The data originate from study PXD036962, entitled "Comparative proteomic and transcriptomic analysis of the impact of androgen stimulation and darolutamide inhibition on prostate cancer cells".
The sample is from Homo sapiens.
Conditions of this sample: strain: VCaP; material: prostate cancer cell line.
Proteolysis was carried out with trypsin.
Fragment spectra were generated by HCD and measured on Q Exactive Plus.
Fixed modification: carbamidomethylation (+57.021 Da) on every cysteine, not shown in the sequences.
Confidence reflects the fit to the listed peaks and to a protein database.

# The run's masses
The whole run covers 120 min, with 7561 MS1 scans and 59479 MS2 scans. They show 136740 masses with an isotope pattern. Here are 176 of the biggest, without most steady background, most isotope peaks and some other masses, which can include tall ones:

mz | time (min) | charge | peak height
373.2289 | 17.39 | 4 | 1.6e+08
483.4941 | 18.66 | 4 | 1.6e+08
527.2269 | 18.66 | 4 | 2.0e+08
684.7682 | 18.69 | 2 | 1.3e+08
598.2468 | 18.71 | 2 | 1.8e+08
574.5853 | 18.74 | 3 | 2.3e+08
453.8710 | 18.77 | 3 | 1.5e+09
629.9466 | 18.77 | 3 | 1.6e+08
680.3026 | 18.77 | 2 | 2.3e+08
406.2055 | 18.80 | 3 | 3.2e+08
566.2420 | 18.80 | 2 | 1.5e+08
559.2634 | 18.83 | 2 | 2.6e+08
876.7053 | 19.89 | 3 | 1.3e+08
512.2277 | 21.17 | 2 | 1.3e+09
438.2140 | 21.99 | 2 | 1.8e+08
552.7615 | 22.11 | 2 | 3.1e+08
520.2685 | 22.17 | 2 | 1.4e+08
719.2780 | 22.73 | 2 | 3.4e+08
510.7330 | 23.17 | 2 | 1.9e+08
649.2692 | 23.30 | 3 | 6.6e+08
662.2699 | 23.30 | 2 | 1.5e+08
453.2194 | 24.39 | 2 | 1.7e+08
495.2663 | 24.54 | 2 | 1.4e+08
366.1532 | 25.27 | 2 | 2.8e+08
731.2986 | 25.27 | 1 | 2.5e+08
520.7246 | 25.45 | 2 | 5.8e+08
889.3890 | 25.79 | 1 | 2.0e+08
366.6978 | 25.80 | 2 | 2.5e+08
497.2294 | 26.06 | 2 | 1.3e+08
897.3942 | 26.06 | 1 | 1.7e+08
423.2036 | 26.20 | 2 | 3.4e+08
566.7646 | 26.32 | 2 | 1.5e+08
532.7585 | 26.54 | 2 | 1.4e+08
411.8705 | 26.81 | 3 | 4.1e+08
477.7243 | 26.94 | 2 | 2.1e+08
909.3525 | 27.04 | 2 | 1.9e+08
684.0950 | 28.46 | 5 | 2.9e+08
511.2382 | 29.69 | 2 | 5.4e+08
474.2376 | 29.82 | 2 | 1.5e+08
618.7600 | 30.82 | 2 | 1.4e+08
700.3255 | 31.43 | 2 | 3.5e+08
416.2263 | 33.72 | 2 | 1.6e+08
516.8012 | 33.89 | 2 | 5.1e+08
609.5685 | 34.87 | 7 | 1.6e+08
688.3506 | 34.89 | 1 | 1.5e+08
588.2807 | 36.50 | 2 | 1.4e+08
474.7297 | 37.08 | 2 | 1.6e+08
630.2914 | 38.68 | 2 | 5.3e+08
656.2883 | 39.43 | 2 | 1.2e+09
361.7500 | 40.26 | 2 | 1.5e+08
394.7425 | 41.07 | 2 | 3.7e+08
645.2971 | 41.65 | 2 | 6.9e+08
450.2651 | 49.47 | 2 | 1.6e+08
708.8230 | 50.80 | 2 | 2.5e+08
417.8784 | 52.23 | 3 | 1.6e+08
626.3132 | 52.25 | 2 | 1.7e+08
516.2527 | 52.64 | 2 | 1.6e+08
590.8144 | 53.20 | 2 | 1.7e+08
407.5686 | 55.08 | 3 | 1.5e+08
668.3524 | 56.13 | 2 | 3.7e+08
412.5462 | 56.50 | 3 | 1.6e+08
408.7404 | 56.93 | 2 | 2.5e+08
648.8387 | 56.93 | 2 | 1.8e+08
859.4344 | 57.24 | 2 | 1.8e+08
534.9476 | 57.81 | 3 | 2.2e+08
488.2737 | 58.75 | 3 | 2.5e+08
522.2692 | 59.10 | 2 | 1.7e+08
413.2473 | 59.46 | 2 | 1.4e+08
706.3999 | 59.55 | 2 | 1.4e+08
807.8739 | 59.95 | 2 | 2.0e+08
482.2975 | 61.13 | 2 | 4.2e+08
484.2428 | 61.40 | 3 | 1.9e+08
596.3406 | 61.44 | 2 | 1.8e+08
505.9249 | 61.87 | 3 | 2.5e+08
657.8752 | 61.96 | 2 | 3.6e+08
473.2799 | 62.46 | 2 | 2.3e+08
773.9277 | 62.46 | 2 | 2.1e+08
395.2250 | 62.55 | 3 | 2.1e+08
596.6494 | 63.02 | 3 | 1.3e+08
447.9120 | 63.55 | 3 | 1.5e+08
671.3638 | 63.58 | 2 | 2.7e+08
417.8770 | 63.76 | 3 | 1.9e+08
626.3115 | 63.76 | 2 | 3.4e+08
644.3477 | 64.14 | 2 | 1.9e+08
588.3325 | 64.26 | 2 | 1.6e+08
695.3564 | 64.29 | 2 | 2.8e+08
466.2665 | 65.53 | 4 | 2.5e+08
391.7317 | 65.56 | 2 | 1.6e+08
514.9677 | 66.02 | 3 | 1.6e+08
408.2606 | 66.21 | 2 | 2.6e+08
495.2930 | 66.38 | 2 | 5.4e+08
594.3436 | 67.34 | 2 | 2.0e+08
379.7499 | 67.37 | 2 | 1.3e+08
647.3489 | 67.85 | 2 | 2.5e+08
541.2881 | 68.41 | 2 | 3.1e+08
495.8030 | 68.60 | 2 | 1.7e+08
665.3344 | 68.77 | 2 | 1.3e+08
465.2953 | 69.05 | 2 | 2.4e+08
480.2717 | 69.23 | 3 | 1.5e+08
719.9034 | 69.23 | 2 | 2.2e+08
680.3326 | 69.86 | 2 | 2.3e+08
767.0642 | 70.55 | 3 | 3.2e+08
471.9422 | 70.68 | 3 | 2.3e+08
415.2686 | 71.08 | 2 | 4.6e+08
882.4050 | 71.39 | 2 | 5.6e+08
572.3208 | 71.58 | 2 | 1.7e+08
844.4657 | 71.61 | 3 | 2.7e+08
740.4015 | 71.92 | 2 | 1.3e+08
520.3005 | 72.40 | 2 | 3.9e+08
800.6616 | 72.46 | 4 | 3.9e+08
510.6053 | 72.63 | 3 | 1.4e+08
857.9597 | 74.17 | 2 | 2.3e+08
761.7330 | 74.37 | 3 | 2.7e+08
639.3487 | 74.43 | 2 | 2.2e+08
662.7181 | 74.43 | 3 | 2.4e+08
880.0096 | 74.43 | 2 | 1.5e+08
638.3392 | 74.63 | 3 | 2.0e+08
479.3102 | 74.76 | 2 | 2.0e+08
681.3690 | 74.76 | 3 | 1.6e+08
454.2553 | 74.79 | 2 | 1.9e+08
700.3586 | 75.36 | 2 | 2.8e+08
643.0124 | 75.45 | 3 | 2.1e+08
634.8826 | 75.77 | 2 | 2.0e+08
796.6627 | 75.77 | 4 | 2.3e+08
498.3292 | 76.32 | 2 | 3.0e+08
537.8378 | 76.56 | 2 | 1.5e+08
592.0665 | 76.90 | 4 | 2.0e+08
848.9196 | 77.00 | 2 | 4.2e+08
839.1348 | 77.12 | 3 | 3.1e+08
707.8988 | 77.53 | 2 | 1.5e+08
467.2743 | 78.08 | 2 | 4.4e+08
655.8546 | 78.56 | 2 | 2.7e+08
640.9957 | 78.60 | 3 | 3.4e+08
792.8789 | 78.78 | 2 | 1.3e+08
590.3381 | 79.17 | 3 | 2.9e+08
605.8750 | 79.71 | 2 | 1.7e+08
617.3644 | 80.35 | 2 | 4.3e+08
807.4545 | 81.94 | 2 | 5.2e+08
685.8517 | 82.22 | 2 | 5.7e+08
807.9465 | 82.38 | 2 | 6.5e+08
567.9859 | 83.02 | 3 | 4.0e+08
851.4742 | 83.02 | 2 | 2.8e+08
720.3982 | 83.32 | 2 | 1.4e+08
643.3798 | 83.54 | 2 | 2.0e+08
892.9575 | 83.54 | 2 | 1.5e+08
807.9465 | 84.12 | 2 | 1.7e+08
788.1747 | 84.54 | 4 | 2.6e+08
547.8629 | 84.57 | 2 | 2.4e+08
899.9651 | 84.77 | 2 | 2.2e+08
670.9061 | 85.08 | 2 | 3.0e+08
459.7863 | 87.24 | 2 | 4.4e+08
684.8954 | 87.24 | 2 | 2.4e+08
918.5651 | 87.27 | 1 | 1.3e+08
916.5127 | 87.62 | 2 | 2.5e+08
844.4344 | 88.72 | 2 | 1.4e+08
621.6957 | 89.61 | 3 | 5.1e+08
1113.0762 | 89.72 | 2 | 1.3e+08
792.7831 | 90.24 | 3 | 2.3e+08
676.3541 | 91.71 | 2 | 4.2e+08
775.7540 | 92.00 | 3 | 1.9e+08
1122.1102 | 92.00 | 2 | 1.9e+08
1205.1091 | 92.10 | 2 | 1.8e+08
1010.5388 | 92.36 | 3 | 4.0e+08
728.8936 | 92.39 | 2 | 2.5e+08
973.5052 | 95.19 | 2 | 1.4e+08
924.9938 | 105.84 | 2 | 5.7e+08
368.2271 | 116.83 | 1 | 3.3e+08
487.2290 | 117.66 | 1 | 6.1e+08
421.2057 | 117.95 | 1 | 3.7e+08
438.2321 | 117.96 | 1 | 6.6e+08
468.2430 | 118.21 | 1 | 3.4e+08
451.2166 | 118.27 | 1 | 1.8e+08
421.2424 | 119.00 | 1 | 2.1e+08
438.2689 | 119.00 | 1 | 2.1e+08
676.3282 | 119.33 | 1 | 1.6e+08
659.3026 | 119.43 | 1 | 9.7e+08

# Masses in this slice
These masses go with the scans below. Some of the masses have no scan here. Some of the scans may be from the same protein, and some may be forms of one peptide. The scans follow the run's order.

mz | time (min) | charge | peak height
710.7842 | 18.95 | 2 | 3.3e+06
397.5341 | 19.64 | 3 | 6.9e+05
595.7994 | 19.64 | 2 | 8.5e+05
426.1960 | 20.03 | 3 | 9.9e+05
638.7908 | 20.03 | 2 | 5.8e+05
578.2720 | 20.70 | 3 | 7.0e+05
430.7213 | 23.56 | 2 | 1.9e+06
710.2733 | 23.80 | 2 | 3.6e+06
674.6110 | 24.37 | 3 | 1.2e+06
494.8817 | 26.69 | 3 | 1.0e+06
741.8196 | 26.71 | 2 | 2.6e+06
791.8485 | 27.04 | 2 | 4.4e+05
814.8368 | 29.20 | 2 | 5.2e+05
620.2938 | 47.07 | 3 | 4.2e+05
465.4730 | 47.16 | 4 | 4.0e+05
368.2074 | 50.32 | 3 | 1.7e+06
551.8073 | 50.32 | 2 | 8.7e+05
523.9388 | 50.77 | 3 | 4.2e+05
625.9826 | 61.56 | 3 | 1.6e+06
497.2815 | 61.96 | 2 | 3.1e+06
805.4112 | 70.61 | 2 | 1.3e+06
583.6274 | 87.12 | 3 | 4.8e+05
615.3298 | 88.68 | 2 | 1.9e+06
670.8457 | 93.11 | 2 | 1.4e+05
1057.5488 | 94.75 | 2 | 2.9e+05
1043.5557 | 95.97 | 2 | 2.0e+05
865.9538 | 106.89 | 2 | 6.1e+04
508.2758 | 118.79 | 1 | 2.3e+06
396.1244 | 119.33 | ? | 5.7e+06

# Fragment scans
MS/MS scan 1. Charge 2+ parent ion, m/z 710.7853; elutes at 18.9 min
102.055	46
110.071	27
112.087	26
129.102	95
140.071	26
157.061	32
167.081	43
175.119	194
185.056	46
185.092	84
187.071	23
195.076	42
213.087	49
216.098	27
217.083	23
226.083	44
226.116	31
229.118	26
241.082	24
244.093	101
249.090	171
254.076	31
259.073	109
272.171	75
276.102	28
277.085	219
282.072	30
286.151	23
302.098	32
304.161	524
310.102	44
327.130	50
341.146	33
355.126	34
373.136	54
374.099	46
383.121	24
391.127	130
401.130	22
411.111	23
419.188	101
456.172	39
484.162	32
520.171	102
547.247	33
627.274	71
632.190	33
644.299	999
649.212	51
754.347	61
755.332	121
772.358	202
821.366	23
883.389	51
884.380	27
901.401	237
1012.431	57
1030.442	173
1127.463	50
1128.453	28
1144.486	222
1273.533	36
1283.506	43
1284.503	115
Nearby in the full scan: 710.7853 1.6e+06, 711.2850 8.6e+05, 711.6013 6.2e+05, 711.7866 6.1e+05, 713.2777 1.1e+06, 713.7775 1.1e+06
Top hit: M[Oxidation]ENEEQPQDER
Confidence: almost certain, 99%
Protein: Transcription elongation factor A protein-like 4 (TCEAL4, Q96EI5)
Matched peaks: 644.299 [y5], 304.161 [y2], 901.401 [y7], 1144.486 [y9], 277.085 [b2], 772.358 [y6], 175.119 [y1], 1030.442 [y8], 249.090 [a2], 391.127 [b3], 755.332 [y6-17], 259.073 [b2-18], 520.171 [b4], 244.093 [internal-EN], 419.188 [y3], 627.274 [y5-17], 754.347 [y6-18], 1012.431 [y8-18], 373.136 [internal-ENE], 883.389 [y7-18], 649.212 [b5], 1127.463 [y9-17], 327.130 [b3-64], 213.087 [b2-64], 102.055 [E immonium], 374.099 [b3-17], 226.083 [internal-EN-18], 456.172 [b4-64], 1273.533 [y10], 355.126 [internal-ENE-18], 547.247 [y4], 632.190 [b5-17], 341.146 [internal-PQD], 226.116 [internal-QP], 216.098 [internal-EN-28], 884.380 [y7-17], 112.087 [R-17 immonium], 286.151 [y2-18]

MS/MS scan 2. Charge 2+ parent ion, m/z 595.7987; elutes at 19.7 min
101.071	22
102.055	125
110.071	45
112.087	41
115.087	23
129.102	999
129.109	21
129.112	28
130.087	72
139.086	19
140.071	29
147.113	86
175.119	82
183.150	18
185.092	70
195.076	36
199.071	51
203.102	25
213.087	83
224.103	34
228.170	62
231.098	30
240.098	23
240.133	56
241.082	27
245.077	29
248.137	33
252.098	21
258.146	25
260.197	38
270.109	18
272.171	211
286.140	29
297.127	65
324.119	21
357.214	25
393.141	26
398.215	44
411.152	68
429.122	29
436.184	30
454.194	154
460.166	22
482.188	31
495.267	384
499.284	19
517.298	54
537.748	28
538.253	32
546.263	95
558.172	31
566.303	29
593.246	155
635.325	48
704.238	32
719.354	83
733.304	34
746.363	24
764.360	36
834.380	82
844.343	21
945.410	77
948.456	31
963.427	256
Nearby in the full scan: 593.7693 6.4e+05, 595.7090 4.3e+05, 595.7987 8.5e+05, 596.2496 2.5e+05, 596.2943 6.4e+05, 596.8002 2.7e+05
Top hit: VKEDSDEQIK
Confidence: almost certain, 99%
Protein: Uveal autoantigen with coiled-coil domains and ankyrin repeats (UACA, Q9BZF9)
Matched peaks: 129.102 [y1-18], 963.427 [y8], 102.055 [E immonium], 546.263 [y9^2+], 147.113 [y1], 719.354 [y6], 834.380 [y7], 945.410 [y8-18], 130.087 [y1-17], 228.170 [b2], 517.298 [y4], 260.197 [y2], 538.253 [y9-17^2+ isotope], 537.748 [y9-17^2+], 357.214 [b3], 460.166 [internal-SDEQ], 101.071 [Q immonium], 499.284 [y4-18]

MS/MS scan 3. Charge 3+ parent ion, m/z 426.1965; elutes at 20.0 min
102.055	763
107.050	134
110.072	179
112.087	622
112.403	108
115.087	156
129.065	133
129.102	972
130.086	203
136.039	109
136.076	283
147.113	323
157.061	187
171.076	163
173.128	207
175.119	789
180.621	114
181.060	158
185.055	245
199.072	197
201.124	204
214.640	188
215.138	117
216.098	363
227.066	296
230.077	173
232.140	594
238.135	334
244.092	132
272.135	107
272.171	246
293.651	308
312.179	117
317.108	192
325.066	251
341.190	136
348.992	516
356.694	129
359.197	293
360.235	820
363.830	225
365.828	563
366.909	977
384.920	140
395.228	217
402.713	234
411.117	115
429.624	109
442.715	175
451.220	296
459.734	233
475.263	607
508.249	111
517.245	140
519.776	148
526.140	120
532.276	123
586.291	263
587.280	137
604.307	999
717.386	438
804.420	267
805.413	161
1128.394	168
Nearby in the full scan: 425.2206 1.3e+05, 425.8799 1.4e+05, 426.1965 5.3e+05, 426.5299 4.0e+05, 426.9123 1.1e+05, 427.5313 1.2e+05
Top hit: NEDNSLEDKGR
Confidence: almost certain, 99%
Protein: MAX gene-associated protein (MGA, Q8IWI9)
Matched peaks: 604.307 [y5], 360.235 [y3], 175.119 [y1], 102.055 [E immonium], 112.087 [R-17 immonium], 475.263 [y4], 232.140 [y2], 717.386 [y6], 216.098 [a2], 238.135 [y4^2+], 293.651 [y5-18^2+], 227.066 [b2-17], 451.220 [y8-17^2+], 359.197 [y6^2+], 804.420 [y7], 586.291 [y5-18], 402.713 [y7^2+], 459.734 [y8^2+], 173.128 [internal-SL-28], 201.124 [internal-SL], 317.108 [internal-DNS], 230.077 [internal-DN], 517.245 [y9^2+], 587.280 [y5-17], 244.092 [b2], 180.621 [y3^2+], 508.249 [y9-18^2+]

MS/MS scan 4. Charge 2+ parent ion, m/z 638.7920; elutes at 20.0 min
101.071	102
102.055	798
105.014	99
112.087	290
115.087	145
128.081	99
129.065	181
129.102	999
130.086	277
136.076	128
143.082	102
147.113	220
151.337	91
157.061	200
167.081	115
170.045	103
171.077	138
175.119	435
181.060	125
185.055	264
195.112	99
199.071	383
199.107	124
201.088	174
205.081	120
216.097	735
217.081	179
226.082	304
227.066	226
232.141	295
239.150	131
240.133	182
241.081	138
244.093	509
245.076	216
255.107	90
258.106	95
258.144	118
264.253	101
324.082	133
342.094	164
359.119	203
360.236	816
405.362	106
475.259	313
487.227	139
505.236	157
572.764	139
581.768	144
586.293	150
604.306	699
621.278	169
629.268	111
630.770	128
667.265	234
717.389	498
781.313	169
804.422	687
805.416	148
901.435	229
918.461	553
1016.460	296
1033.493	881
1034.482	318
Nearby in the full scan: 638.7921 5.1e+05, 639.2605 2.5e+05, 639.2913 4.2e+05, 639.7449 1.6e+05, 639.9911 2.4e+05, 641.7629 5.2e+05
Same neutral mass as scan 3, at another charge and at about the same time. Shared peaks include that scan's b2, y1, y2, y3, y4, y5, y6 and y7.
Top hit: NEDNSLEDKGR
Confidence: almost certain, 99%
Protein: MAX gene-associated protein (MGA, Q8IWI9)
Matched peaks: 1033.493 [y9], 360.236 [y3], 102.055 [E immonium], 216.097 [a2], 604.306 [y5], 804.422 [y7], 918.461 [y8], 244.093 [b2], 717.389 [y6], 175.119 [y1], 475.259 [y4], 226.082 [b2-18], 1016.460 [y9-17], 232.141 [y2], 112.087 [R-17 immonium], 901.435 [y8-17], 227.066 [b2-17], 245.076 [internal-ED], 359.119 [b3], 217.081 [internal-ED-28], 342.094 [b3-17], 586.293 [y5-18], 581.768 [y10^2+], 572.764 [y10-18^2+]

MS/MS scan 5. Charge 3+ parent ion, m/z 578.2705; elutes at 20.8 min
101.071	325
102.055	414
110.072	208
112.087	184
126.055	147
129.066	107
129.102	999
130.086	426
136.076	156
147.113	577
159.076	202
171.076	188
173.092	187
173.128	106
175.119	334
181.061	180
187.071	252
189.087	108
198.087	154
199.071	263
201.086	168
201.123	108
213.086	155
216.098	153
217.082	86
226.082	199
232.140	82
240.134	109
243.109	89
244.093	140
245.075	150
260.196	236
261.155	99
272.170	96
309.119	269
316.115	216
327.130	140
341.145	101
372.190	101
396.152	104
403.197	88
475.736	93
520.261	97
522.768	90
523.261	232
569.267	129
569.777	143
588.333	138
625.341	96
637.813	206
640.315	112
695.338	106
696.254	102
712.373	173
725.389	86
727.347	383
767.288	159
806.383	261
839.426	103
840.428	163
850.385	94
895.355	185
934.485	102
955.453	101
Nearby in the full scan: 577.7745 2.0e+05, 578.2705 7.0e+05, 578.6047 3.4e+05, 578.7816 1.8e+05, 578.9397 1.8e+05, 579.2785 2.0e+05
Top hit: ESQNPDQKDETNSIK
Confidence: highly likely, 90%
Protein: MAX gene-associated protein (MGA, Q8IWI9)
Matched peaks: 129.102 [y1-18], 147.113 [y1], 130.086 [y1-17], 102.055 [a1], 101.071 [Q immonium], 199.071 [b2-18], 806.383 [y7], 260.196 [y2], 523.261 [y9-17^2+], 637.813 [y11^2+], 327.130 [b3-18], 189.087 [a2], 934.485 [y8], 341.145 [internal-PDQ], 372.190 [internal-DQK], 522.768 [y9-18^2+], 217.082 [b2]
Probably co-isolated: DAENHEAQLK, charge 2, m/z 577.77; its peaks: 187.071 [b2], 316.115 [b3], 588.333 [y5], 696.254 [b6], 725.389 [y6], 895.355 [b8]

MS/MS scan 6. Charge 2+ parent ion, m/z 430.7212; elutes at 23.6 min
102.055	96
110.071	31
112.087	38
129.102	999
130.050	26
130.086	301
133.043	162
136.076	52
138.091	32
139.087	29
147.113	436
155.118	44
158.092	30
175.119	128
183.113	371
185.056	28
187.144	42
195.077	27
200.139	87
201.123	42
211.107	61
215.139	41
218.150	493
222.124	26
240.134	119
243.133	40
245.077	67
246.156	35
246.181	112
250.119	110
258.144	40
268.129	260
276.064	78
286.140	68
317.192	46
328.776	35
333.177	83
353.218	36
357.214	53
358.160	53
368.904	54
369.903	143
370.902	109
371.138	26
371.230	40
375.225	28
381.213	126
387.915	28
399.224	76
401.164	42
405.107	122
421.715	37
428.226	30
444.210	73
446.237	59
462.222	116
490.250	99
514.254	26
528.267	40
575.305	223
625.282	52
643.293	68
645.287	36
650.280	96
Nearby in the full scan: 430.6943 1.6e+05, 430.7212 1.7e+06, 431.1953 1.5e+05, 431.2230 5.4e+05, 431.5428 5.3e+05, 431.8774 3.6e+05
Top hit: [Formyl]-EKIEDAK
Confidence: highly likely, 85%
Alternative assignments: something unlisted - less likely, 15%
Protein: Nuclear autoantigenic sperm protein (NASP, P49321)
Matched peaks: 129.102 [y1-18], 218.150 [y2], 147.113 [y1], 130.086 [y1-17], 268.129 [b2-18], 575.305 [y5], 381.213 [b3-18], 462.222 [y4], 102.055 [E immonium], 200.139 [y2-18], 333.177 [y3], 399.224 [b3], 444.210 [y4-18], 286.140 [b2], 643.293 [b5], 358.160 [internal-IED], 625.282 [b5-18], 201.123 [y2-17], 258.144 [a2], 371.230 [a3], 528.267 [b4], 421.715 [precursor-18^2+], 130.050 [a1]

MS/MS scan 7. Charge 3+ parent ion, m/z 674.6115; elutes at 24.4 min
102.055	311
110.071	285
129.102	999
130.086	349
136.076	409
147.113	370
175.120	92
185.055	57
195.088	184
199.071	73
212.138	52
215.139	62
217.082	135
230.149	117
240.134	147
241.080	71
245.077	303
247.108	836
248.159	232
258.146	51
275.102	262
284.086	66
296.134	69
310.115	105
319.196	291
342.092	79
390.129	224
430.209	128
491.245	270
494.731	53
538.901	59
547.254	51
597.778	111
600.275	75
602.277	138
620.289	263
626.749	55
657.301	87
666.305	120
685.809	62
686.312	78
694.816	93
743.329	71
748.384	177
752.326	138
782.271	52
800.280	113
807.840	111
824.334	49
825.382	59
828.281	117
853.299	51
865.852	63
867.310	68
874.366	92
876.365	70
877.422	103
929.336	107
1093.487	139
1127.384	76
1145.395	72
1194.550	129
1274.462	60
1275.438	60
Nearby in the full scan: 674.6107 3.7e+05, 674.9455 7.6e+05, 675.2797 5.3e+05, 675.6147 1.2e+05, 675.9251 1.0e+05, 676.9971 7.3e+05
Top hit: [Gln->pyro-Glu]-QYDEDGHTSEEKEGDATK
Confidence: almost certain, 99%
Protein: Kinesin light chain 4 (KLC4, Q9NSK0)
Matched peaks: 129.102 [y1-18], 247.108 [a2], 136.076 [Y immonium], 147.113 [y1], 130.086 [y1-17], 102.055 [E immonium], 245.077 [internal-DE], 319.196 [y3], 110.071 [H immonium], 491.245 [y5], 620.289 [y6], 275.102 [b2], 248.159 [y2], 390.129 [b3], 195.088 [internal-GH], 748.384 [y7], 240.134 [internal-EK-18], 1093.487 [y10], 752.326 [y14^2+], 602.277 [y6-18], 217.082 [internal-SE], 1194.550 [y11], 430.209 [y8-18^2+], 666.305 [y12^2+], 828.281 [b7], 230.149 [y2-18], 800.280 [a7], 597.778 [y11^2+], 807.840 [y15-18^2+], 929.336 [b8], 310.115 [internal-DGH], 877.422 [y8], 694.816 [y13^2+], 874.366 [y16^2+], 657.301 [y12-18^2+], 686.312 [y13-17^2+], 1127.384 [b10-18], 199.071 [internal-SE-18], 1145.395 [b10], 743.329 [y14-18^2+], 296.134 [internal-GHT], 865.852 [y16-17^2+], 685.809 [y13-18^2+], 1274.462 [b11], 494.731 [y9-18^2+], 258.146 [internal-EK], 547.254 [y10^2+]

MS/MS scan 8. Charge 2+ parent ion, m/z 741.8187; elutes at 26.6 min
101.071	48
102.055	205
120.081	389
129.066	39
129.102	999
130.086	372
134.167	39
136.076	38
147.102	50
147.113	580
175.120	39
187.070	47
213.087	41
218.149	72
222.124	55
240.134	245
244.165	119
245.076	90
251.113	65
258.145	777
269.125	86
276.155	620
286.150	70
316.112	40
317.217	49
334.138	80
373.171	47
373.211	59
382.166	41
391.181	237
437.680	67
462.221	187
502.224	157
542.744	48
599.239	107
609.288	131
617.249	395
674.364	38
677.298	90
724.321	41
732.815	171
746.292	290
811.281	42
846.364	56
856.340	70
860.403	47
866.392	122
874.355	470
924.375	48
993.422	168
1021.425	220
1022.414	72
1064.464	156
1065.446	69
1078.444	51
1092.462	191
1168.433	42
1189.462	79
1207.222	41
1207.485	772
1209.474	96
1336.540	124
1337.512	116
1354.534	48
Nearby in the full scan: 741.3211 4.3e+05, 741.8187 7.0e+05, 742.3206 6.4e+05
Top hit: ERTDDEQFADEK
Confidence: almost certain, 99%
Protein: Calcium-binding protein 39-like (CAB39L, Q9H9S4)
Matched peaks: 129.102 [y1-18], 258.145 [y2-18], 1207.485 [b10], 276.155 [y2], 147.113 [y1], 874.355 [b7], 617.249 [b5], 120.081 [F immonium], 130.086 [y1-17], 746.292 [b6], 391.181 [y3], 1021.425 [b8], 102.055 [a1], 1092.462 [b9], 462.221 [y4], 732.815 [precursor-18^2+], 993.422 [a8], 502.224 [b4], 1064.464 [a9], 609.288 [y5], 1336.540 [b11], 866.392 [y7], 599.239 [y10^2+], 677.298 [y11^2+], 245.076 [internal-DE], 269.125 [b2-17], 334.138 [internal-FAD], 1189.462 [b10-18], 286.150 [b2], 856.340 [b7-18], 437.680 [b7^2+], 1078.444 [y9-18], 101.071 [Q immonium], 373.171 [y3-18], 187.070 [internal-AD], 316.112 [internal-ADE]

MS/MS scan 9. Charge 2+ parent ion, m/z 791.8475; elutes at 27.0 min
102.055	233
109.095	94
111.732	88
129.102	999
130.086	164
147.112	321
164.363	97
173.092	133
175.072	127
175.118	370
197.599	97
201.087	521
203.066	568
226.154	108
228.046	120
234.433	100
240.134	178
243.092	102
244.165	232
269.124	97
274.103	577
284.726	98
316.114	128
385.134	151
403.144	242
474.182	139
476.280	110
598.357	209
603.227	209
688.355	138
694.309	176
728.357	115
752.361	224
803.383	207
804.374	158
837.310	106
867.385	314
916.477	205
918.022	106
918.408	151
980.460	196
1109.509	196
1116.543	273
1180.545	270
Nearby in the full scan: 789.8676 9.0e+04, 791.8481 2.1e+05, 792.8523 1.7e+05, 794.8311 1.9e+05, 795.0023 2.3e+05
Top hit: SDAEAEIDM[Oxidation]ENSKK
Confidence: almost certain, 99%
Protein: Talin-2 (TLN2, Q9Y4G6)
Matched peaks: 129.102 [y1-18], 274.103 [b3], 203.066 [b2], 201.087 [internal-AE], 147.112 [y1], 867.385 [y7], 1116.543 [y10-64], 1180.545 [y10], 403.144 [b4], 102.055 [E immonium], 752.361 [y6], 603.227 [b6], 803.383 [y7-64], 1109.509 [y9], 980.460 [y8], 130.086 [y1-17], 385.134 [b4-18], 474.182 [b5], 688.355 [y6-64], 173.092 [internal-AE-28], 316.114 [internal-DAE], 175.072 [a2], 476.280 [y4]

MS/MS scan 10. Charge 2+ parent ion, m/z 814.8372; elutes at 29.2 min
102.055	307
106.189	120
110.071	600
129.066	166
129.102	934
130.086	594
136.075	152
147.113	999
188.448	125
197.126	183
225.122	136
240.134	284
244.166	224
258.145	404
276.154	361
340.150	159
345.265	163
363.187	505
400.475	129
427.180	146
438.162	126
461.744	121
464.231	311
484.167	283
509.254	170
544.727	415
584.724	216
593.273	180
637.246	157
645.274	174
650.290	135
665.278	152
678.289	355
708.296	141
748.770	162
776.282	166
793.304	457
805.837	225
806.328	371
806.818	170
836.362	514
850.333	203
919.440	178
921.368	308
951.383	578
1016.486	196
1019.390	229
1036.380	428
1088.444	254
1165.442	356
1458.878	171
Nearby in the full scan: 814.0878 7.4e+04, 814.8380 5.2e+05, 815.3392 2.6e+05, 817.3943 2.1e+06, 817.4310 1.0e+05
Top hit: ELN[Ammonia-loss]SNHDGADETSEK
Confidence: more likely than not, 65%
Alternative assignments: ELNSN[Ammonia-loss]HDGADETSEK - less likely, 5%; something unlisted - less likely, 30%
The site of the modification is ambiguous.
Protein: Isoform 2 of Protein SET (SET, Q01105-2), if the peptide is right
Matched peaks, taking the likeliest candidate: 147.113 [y1], 129.102 [y1-18], 110.071 [H immonium], 130.086 [y1-17], 951.383 [y9], 836.362 [y8], 363.187 [y3], 793.304 [b7], 1036.380 [b10], 544.727 [y10^2+], 258.145 [y2-18], 806.328 [precursor-17^2+], 276.154 [y2], 1165.442 [b11], 678.289 [b6], 464.231 [y4], 921.368 [b9], 102.055 [a1], 1088.444 [y10], 1019.390 [b10-17], 805.837 [precursor-18^2+], 850.333 [b8], 593.273 [y5], 645.274 [y12^2+], 129.066 [internal-GA], 776.282 [b7-17], 340.150 [b3], 427.180 [b4], 708.296 [y6], 225.122 [b2-18], 650.290 [a6]

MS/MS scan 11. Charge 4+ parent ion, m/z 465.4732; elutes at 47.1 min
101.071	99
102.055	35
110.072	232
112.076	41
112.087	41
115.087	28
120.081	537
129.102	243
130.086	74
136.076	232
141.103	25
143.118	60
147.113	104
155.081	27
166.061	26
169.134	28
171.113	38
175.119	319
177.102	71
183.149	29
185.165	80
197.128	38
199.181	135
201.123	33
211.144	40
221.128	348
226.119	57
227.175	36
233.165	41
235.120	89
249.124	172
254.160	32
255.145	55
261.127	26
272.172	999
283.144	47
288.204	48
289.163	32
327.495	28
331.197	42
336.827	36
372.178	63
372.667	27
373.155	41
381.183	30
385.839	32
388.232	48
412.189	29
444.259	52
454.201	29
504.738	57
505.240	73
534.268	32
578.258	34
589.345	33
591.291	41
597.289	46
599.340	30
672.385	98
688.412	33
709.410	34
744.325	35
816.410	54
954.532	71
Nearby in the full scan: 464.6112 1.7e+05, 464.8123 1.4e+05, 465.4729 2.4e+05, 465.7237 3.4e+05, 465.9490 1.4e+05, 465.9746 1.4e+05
Top hit: TFYPHHPQM[Oxidation]LGFDPR
Confidence: almost certain, 99%
Protein: Protein PRRC2B (PRRC2B, Q5JSZ5)
Matched peaks: 272.172 [y2], 120.081 [F immonium], 221.128 [a2], 175.119 [y1], 110.072 [H immonium], 136.076 [Y immonium], 249.124 [b2], 101.071 [Q immonium], 235.120 [internal-PH], 372.178 [internal-PHH], 143.118 [internal-LG-28], 504.738 [b8^2+], 226.119 [internal-PQ], 255.145 [y2-17], 597.289 [internal-PHHPQ], 112.087 [R-17 immonium], 373.155 [internal-PQM[Oxidation]], 591.291 [y5], 171.113 [internal-LG], 336.827 [b8^3+], 744.325 [internal-PHHPQM[Oxidation]], 578.258 [b9^2+], 254.160 [y2-18], 534.268 [y4], 385.839 [b9^3+], 412.189 [b3], 261.127 [internal-M[Oxidation]L]

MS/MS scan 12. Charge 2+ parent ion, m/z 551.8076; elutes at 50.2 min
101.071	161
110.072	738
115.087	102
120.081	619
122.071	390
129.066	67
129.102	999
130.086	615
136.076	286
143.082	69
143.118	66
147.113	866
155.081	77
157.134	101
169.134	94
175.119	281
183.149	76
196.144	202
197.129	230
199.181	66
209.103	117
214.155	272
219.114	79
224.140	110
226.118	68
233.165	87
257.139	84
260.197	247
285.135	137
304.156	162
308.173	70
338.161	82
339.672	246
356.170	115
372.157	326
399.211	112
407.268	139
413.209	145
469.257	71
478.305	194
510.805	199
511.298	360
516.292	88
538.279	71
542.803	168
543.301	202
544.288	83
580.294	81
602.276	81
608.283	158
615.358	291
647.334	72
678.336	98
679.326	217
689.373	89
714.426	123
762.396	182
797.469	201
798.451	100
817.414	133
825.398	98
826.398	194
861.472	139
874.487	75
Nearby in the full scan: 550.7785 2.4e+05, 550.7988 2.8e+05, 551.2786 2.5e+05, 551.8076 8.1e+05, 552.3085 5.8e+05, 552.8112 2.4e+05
Top hit: QLM[Oxidation]VHAFIK
Confidence: almost certain, 99%
Protein: Dual specificity mitogen-activated protein kinase kinase 1 (MAP2K1, Q02750)
Matched peaks: 129.102 [y1-18], 147.113 [y1], 110.072 [H immonium], 120.081 [F immonium], 130.086 [y1-17], 372.157 [b3-17], 615.358 [y5], 214.155 [a2], 260.197 [y2], 339.672 [b6-18^2+], 679.326 [b6-17], 543.301 [precursor-17^2+], 797.469 [y7-64], 478.305 [y4], 826.398 [b7-17], 542.803 [precursor-18^2+], 304.156 [b5-18^2+], 101.071 [a1], 608.283 [b5-17], 413.209 [b7-18^2+], 407.268 [y3], 861.472 [y7], 714.426 [y6], 209.103 [internal-HA], 356.170 [internal-HAF], 224.140 [b2-18], 825.398 [b7-18], 678.336 [b6-18], 219.114 [internal-AF], 469.257 [internal-HAFI], 308.173 [internal-VHA]

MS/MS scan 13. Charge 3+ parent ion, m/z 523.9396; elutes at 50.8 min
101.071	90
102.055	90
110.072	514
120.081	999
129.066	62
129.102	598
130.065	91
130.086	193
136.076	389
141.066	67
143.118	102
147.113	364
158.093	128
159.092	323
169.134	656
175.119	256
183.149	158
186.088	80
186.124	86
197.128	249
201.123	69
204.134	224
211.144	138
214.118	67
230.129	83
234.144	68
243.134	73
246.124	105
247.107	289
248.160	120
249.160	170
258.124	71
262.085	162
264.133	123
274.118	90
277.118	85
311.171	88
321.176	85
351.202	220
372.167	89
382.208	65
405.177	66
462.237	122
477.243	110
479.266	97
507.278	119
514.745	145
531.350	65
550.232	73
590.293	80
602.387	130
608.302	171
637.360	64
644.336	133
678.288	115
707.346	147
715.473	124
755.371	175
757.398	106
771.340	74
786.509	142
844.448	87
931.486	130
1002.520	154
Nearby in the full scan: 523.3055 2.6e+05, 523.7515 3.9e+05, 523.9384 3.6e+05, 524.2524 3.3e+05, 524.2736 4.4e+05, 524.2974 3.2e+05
Top hit: PVNAWASSLHSVSSK
Confidence: almost certain, 99%
Protein: Inhibitor of Bruton tyrosine kinase (IBTK, Q9P2D0)
Matched peaks: 169.134 [a2], 129.102 [y1-18], 110.072 [H immonium], 147.113 [y1], 159.092 [W immonium], 197.128 [b2], 130.086 [y1-17], 1002.520 [y10], 644.336 [y6], 931.486 [y9], 507.278 [y5], 372.167 [internal-NAW], 311.171 [b3], 844.448 [y8], 321.176 [y3], 234.144 [y2], 382.208 [b4]

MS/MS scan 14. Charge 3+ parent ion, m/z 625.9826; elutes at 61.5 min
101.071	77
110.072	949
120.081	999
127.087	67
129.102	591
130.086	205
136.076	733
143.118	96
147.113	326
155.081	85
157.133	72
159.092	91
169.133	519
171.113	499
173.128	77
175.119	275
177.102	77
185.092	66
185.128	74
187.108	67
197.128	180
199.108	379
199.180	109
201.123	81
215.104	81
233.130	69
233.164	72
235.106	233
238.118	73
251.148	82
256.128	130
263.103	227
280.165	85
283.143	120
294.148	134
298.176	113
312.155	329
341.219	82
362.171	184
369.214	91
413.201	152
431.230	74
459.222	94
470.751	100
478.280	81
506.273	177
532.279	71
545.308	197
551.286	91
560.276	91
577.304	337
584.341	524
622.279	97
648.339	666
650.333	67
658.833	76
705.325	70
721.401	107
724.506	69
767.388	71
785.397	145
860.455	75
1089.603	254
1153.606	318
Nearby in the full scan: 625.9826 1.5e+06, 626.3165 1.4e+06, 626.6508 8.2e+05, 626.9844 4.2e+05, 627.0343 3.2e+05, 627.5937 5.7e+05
Top hit: TPVDFYPSALHPSGLM[Oxidation]K
Confidence: almost certain, 99%
Protein: Protein PRRC2B (PRRC2B, Q5JSZ5)
Matched peaks: 120.081 [F immonium], 110.072 [H immonium], 136.076 [Y immonium], 648.339 [y6], 129.102 [y1-18], 584.341 [y6-64], 169.133 [internal-PV-28], 171.113 [a2], 199.108 [b2], 577.304 [y11^2+], 312.155 [internal-PVD], 147.113 [y1], 1153.606 [y11], 1089.603 [y11-64], 235.106 [internal-DF-28], 263.103 [internal-DF], 130.086 [y1-17], 545.308 [y11-64^2+], 362.171 [internal-VDF], 197.128 [internal-PV], 506.273 [internal-PSALH], 413.201 [b4], 785.397 [y7], 294.148 [y2], 256.128 [internal-PSA], 298.176 [b3], 721.401 [y7-64], 459.222 [internal-PVDF], 560.276 [b5], 369.214 [internal-PSAL], 551.286 [y5], 280.165 [b3-18], 251.148 [internal-LH], 215.104 [internal-VD], 658.833 [y12^2+], 185.128 [internal-AL], 238.118 [internal-PSA-18], 157.133 [internal-AL-28], 767.388 [y7-18], 532.279 [a5], 705.325 [b6-18], 187.108 [internal-VD-28], 185.092 [internal-PS]

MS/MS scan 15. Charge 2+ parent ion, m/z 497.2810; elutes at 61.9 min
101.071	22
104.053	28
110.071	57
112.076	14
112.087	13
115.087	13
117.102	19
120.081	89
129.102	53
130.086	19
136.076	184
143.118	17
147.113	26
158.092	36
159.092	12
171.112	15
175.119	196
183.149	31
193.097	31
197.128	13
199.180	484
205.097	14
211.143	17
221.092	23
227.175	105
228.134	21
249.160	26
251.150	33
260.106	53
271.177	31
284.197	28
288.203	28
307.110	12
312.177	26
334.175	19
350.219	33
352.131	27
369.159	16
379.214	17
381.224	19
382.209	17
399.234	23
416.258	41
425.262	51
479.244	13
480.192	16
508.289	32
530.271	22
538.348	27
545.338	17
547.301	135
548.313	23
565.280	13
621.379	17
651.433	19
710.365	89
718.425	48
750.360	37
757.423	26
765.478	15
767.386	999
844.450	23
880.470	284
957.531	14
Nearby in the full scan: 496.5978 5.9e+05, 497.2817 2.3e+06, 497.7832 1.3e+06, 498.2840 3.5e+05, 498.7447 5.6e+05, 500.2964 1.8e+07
Top hit: ILGYMQLR
Confidence: almost certain, 99%
Protein: NADH-ubiquinone oxidoreductase chain 1 (MT-ND1, P03886)
Matched peaks: 767.386 [y6], 199.180 [a2], 880.470 [y7], 175.119 [y1], 136.076 [Y immonium], 547.301 [y4], 227.175 [b2], 710.365 [y5], 260.106 [internal-MQ], 416.258 [y3], 750.360 [y6-17], 158.092 [y1-17], 193.097 [internal-GY-28], 271.177 [y2-17], 288.203 [y2], 104.053 [M immonium], 284.197 [b3], 352.131 [internal-GYM], 399.234 [y3-17], 221.092 [internal-GY], 530.271 [y4-17], 101.071 [Q immonium], 334.175 [internal-LGY], 143.118 [internal-LG-28], 480.192 [internal-GYMQ], 171.112 [internal-LG], 112.087 [R-17 immonium]

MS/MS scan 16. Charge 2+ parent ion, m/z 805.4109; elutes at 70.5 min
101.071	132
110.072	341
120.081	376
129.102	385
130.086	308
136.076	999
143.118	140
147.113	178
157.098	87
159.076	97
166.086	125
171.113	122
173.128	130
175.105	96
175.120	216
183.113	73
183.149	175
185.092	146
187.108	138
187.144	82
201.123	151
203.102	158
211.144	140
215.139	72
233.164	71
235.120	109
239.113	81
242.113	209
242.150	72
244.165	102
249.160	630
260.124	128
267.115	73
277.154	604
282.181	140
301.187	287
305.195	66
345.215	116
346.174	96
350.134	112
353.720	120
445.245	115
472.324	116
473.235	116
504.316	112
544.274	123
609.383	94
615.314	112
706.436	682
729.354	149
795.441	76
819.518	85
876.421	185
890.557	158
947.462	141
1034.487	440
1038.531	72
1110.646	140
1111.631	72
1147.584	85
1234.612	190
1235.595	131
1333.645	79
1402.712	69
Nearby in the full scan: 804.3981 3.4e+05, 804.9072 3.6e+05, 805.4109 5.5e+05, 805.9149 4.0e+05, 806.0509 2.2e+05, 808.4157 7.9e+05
Top hit: YLVSISAFNAAGDGPK
Confidence: almost certain, 99%
Protein: Protein sidekick-1 (SDK1, Q7Z5N4)
Matched peaks: 136.076 [Y immonium], 249.160 [a2], 277.154 [b2], 1034.487 [y11], 129.102 [y1-18], 120.081 [F immonium], 130.086 [y1-17], 301.187 [y3], 1234.612 [y13], 876.421 [y9], 147.113 [y1], 201.123 [internal-SI], 729.354 [y8], 947.462 [y10], 187.108 [internal-VS], 173.128 [internal-SI-28], 544.274 [y6], 473.235 [y5], 445.245 [b4-18], 615.314 [y7], 244.165 [y2], 159.076 [internal-SA], 1147.584 [y12], 183.113 [internal-SI-18]

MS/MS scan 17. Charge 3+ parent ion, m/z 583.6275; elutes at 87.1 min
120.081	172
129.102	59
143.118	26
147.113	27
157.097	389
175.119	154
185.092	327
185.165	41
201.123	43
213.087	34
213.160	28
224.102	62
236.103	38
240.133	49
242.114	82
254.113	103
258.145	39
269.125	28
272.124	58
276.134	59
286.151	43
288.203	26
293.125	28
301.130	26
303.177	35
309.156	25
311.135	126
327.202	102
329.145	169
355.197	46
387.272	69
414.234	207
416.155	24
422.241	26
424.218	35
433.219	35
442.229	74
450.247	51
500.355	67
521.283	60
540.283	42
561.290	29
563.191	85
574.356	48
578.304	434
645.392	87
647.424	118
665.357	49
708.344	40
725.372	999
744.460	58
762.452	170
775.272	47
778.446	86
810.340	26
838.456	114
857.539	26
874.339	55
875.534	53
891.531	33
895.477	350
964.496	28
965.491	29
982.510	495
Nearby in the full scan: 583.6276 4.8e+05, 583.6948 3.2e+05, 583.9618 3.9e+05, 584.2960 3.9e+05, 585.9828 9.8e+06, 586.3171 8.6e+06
Top hit: YHDM[Oxidation]PDVIDFLVLR
Confidence: almost certain, 99%
Protein: PH-interacting protein (PHIP, Q8WWQ0) (or a close relative)
Matched peaks: 120.081 [F immonium], 762.452 [y6], 175.119 [y1], 647.424 [y5], 563.191 [b4], 387.272 [y3], 500.355 [y4], 874.339 [b7], 875.534 [y7], 775.272 [b6], 810.340 [b7-64], 288.203 [y2], 301.130 [b2], 416.155 [b3]

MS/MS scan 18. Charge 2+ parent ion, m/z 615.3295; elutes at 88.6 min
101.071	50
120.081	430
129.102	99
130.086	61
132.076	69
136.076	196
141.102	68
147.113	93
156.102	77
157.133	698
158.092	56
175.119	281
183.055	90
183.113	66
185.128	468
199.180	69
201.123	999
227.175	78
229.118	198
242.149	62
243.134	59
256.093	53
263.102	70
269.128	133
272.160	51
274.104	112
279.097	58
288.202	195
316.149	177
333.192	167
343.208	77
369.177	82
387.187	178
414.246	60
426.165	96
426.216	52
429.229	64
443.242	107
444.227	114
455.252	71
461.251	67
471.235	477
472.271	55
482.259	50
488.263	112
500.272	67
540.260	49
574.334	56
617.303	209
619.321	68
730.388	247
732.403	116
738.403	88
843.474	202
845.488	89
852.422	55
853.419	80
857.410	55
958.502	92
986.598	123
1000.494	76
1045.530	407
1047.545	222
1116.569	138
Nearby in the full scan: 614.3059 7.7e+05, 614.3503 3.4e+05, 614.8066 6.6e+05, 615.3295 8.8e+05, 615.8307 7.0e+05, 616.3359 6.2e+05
Top hit: ALSDLQAGEGLR
Confidence: almost certain, 99%
Protein: Delphilin (GRID2IP, A4D2P6)
Matched peaks: 157.133 [a2], 471.235 [y9-17^2+], 185.128 [b2], 1045.530 [y10], 175.119 [y1], 730.388 [y7], 843.474 [y8], 288.202 [y2], 387.187 [b4], 316.149 [internal-LSD], 958.502 [y9], 369.177 [b4-18], 500.272 [b5], 158.092 [y1-17], 272.160 [b3], 101.071 [Q immonium], 482.259 [b5-18]

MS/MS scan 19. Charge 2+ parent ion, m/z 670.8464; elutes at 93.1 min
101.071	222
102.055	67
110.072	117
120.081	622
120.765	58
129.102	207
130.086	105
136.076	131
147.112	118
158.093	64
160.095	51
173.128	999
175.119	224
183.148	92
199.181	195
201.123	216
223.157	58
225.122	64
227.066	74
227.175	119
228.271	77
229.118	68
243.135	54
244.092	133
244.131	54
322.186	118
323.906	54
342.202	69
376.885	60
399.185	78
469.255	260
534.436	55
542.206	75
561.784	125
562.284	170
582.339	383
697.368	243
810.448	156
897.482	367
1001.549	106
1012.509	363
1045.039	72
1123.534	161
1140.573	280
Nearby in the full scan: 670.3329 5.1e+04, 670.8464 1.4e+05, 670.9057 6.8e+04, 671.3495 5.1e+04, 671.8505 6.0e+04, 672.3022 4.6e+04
Top hit: SIQDSLDLFFR
Confidence: almost certain, 99%
Protein: Ubiquitin carboxyl-terminal hydrolase 37 (USP37, Q86T82)
Matched peaks: 173.128 [a2], 120.081 [F immonium], 582.339 [y4], 897.482 [y7], 1012.509 [y8], 1140.573 [y9], 469.255 [y3], 697.368 [y5], 175.119 [y1], 101.071 [Q immonium], 201.123 [b2], 562.284 [y9-18^2+ isotope], 1123.534 [y9-17], 810.448 [y6], 244.092 [internal-QD], 561.784 [y9-18^2+], 322.186 [y2], 342.202 [internal-LDL], 229.118 [internal-LD], 158.093 [y1-17]

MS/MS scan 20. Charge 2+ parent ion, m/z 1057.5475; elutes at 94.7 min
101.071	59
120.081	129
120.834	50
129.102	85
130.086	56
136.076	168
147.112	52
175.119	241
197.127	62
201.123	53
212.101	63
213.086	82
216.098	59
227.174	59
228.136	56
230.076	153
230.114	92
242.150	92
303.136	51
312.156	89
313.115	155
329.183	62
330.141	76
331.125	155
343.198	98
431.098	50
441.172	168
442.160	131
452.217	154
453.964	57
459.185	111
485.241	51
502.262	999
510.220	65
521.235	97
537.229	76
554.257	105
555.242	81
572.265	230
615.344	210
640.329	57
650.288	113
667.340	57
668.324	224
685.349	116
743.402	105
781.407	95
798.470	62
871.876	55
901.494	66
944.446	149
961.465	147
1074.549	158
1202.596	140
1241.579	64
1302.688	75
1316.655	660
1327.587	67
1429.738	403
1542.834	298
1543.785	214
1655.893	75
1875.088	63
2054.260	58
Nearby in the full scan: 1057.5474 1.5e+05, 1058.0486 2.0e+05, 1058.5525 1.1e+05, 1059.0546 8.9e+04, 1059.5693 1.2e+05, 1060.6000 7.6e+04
Top hit: DNTQLLINQLW[Dioxidation]QLPTER
Confidence: highly likely, 90%
Protein: Ribosome biogenesis regulatory protein homolog (RRS1, Q15050)
Matched peaks: 502.262 [y4], 1316.655 [y10], 1429.738 [y11], 1542.834 [y12], 175.119 [y1], 572.265 [b5], 668.324 [b6-17], 615.344 [y5], 441.172 [b4-18], 1074.549 [y8], 313.115 [b3-18], 331.125 [b3], 230.076 [b2], 944.446 [y7-17], 961.465 [y7], 1202.596 [y9], 442.160 [b4-17], 685.349 [b6], 459.185 [b4], 554.257 [b5-18], 743.402 [y6], 343.198 [internal-TQL], 781.407 [b7-17], 242.150 [internal-QL], 230.114 [internal-TQ], 555.242 [b5-17], 1655.893 [y13], 212.101 [internal-TQ-18], 101.071 [Q immonium], 227.174 [internal-LL], 216.098 [internal-NT], 667.340 [b6-18], 228.136 [internal-IN], 303.136 [a3], 485.241 [y4-17]

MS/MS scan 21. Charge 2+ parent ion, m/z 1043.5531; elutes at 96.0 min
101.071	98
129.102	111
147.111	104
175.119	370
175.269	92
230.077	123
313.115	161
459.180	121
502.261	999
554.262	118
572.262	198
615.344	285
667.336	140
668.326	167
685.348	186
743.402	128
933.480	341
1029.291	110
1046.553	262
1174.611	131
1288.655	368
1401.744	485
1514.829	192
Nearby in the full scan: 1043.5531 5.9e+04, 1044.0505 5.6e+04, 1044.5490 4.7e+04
Compared with scan 20, the neutral mass is about 27.99 Da lighter. The peaks in common include scan 20's b2, b4, b5, b6, y1, y4, y5 and y6. Shifted by that mass: scan 20's y7 to 933.480, y8 to 1046.553, y9 to 1174.611, y10 to 1288.655, y11 to 1401.744.
Top hit: DNTQLLINQLW[Trp->Kynurenin]QLPTER
Confidence: highly likely, 90%
Protein: Ribosome biogenesis regulatory protein homolog (RRS1, Q15050)
Matched peaks: 502.261 [y4], 1401.744 [y11], 175.119 [y1], 1288.655 [y10], 933.480 [y7], 615.344 [y5], 1046.553 [y8], 572.262 [b5], 1514.829 [y12], 685.348 [b6], 668.326 [b6-17], 313.115 [b3-18], 667.336 [b6-18], 1174.611 [y9], 743.402 [y6], 230.077 [b2], 459.180 [b4], 554.262 [b5-18], 101.071 [Q immonium]

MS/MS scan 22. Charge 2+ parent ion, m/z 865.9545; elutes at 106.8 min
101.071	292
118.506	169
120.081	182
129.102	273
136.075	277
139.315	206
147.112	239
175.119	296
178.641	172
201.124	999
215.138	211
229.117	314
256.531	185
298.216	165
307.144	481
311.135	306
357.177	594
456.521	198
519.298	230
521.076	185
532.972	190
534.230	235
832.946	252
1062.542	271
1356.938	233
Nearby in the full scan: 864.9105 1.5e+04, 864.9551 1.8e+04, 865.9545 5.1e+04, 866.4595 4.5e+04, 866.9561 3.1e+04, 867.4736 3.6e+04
Top hit: DIQAQIDSIVELVCK
Confidence: highly likely, 90%
Protein: F-box only protein 21 (FBXO21, O94952)
Matched peaks: 201.124 [a2], 357.177 [b3], 307.144 [y2], 229.117 [b2], 101.071 [Q immonium], 129.102 [y1-18], 1062.542 [y9], 147.112 [y1], 519.298 [y4]

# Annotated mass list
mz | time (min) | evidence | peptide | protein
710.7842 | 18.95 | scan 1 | M[Oxidation]ENEEQPQDER | TCEAL4
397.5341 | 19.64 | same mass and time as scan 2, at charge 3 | VKEDSDEQIK | UACA
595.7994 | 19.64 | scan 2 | VKEDSDEQIK | UACA
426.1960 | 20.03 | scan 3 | NEDNSLEDKGR | MGA
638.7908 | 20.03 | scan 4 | NEDNSLEDKGR | MGA
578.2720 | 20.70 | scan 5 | ESQNPDQKDETNSIK | MGA
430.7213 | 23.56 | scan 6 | [Formyl]-EKIEDAK | NASP
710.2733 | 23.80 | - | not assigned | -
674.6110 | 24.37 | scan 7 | [Gln->pyro-Glu]-QYDEDGHTSEEKEGDATK | KLC4
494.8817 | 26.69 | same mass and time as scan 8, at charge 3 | ERTDDEQFADEK | CAB39L
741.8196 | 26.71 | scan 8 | ERTDDEQFADEK | CAB39L
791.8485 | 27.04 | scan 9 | SDAEAEIDM[Oxidation]ENSKK | TLN2
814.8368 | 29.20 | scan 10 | ELN[Ammonia-loss]SNHDGADETSEK (uncertain) | SET, if the peptide is right
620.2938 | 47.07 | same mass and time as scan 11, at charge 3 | TFYPHHPQM[Oxidation]LGFDPR | PRRC2B
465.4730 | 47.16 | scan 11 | TFYPHHPQM[Oxidation]LGFDPR | PRRC2B
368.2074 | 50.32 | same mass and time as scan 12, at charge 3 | QLM[Oxidation]VHAFIK | MAP2K1
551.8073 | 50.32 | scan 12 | QLM[Oxidation]VHAFIK | MAP2K1
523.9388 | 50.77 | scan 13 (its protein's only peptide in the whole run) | PVNAWASSLHSVSSK | IBTK (rests on one peptide)
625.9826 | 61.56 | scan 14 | TPVDFYPSALHPSGLM[Oxidation]K | PRRC2B
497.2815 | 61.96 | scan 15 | ILGYMQLR | MT-ND1
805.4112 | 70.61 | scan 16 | YLVSISAFNAAGDGPK | SDK1
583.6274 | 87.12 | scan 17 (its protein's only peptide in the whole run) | YHDM[Oxidation]PDVIDFLVLR | PHIP (or a close relative) (rests on one peptide)
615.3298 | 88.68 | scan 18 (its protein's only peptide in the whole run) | ALSDLQAGEGLR | GRID2IP (rests on one peptide)
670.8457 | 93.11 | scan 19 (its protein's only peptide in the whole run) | SIQDSLDLFFR | USP37 (rests on one peptide)
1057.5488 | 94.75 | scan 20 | DNTQLLINQLW[Dioxidation]QLPTER | RRS1
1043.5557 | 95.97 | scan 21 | DNTQLLINQLW[Trp->Kynurenin]QLPTER | RRS1
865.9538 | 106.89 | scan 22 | DIQAQIDSIVELVCK | FBXO21
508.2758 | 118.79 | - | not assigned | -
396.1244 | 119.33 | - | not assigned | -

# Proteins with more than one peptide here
- Scans 3, 4 and 5: 2 peptides of MAX gene-associated protein (MGA, Q8IWI9). These scans cover residues 1971-1985 and 2690-2700 of its 3065 residues.
- Scans 11 and 14: 2 peptides of Protein PRRC2B (PRRC2B, Q5JSZ5). These scans cover residues 659-673 and 690-706 of its 2229 residues.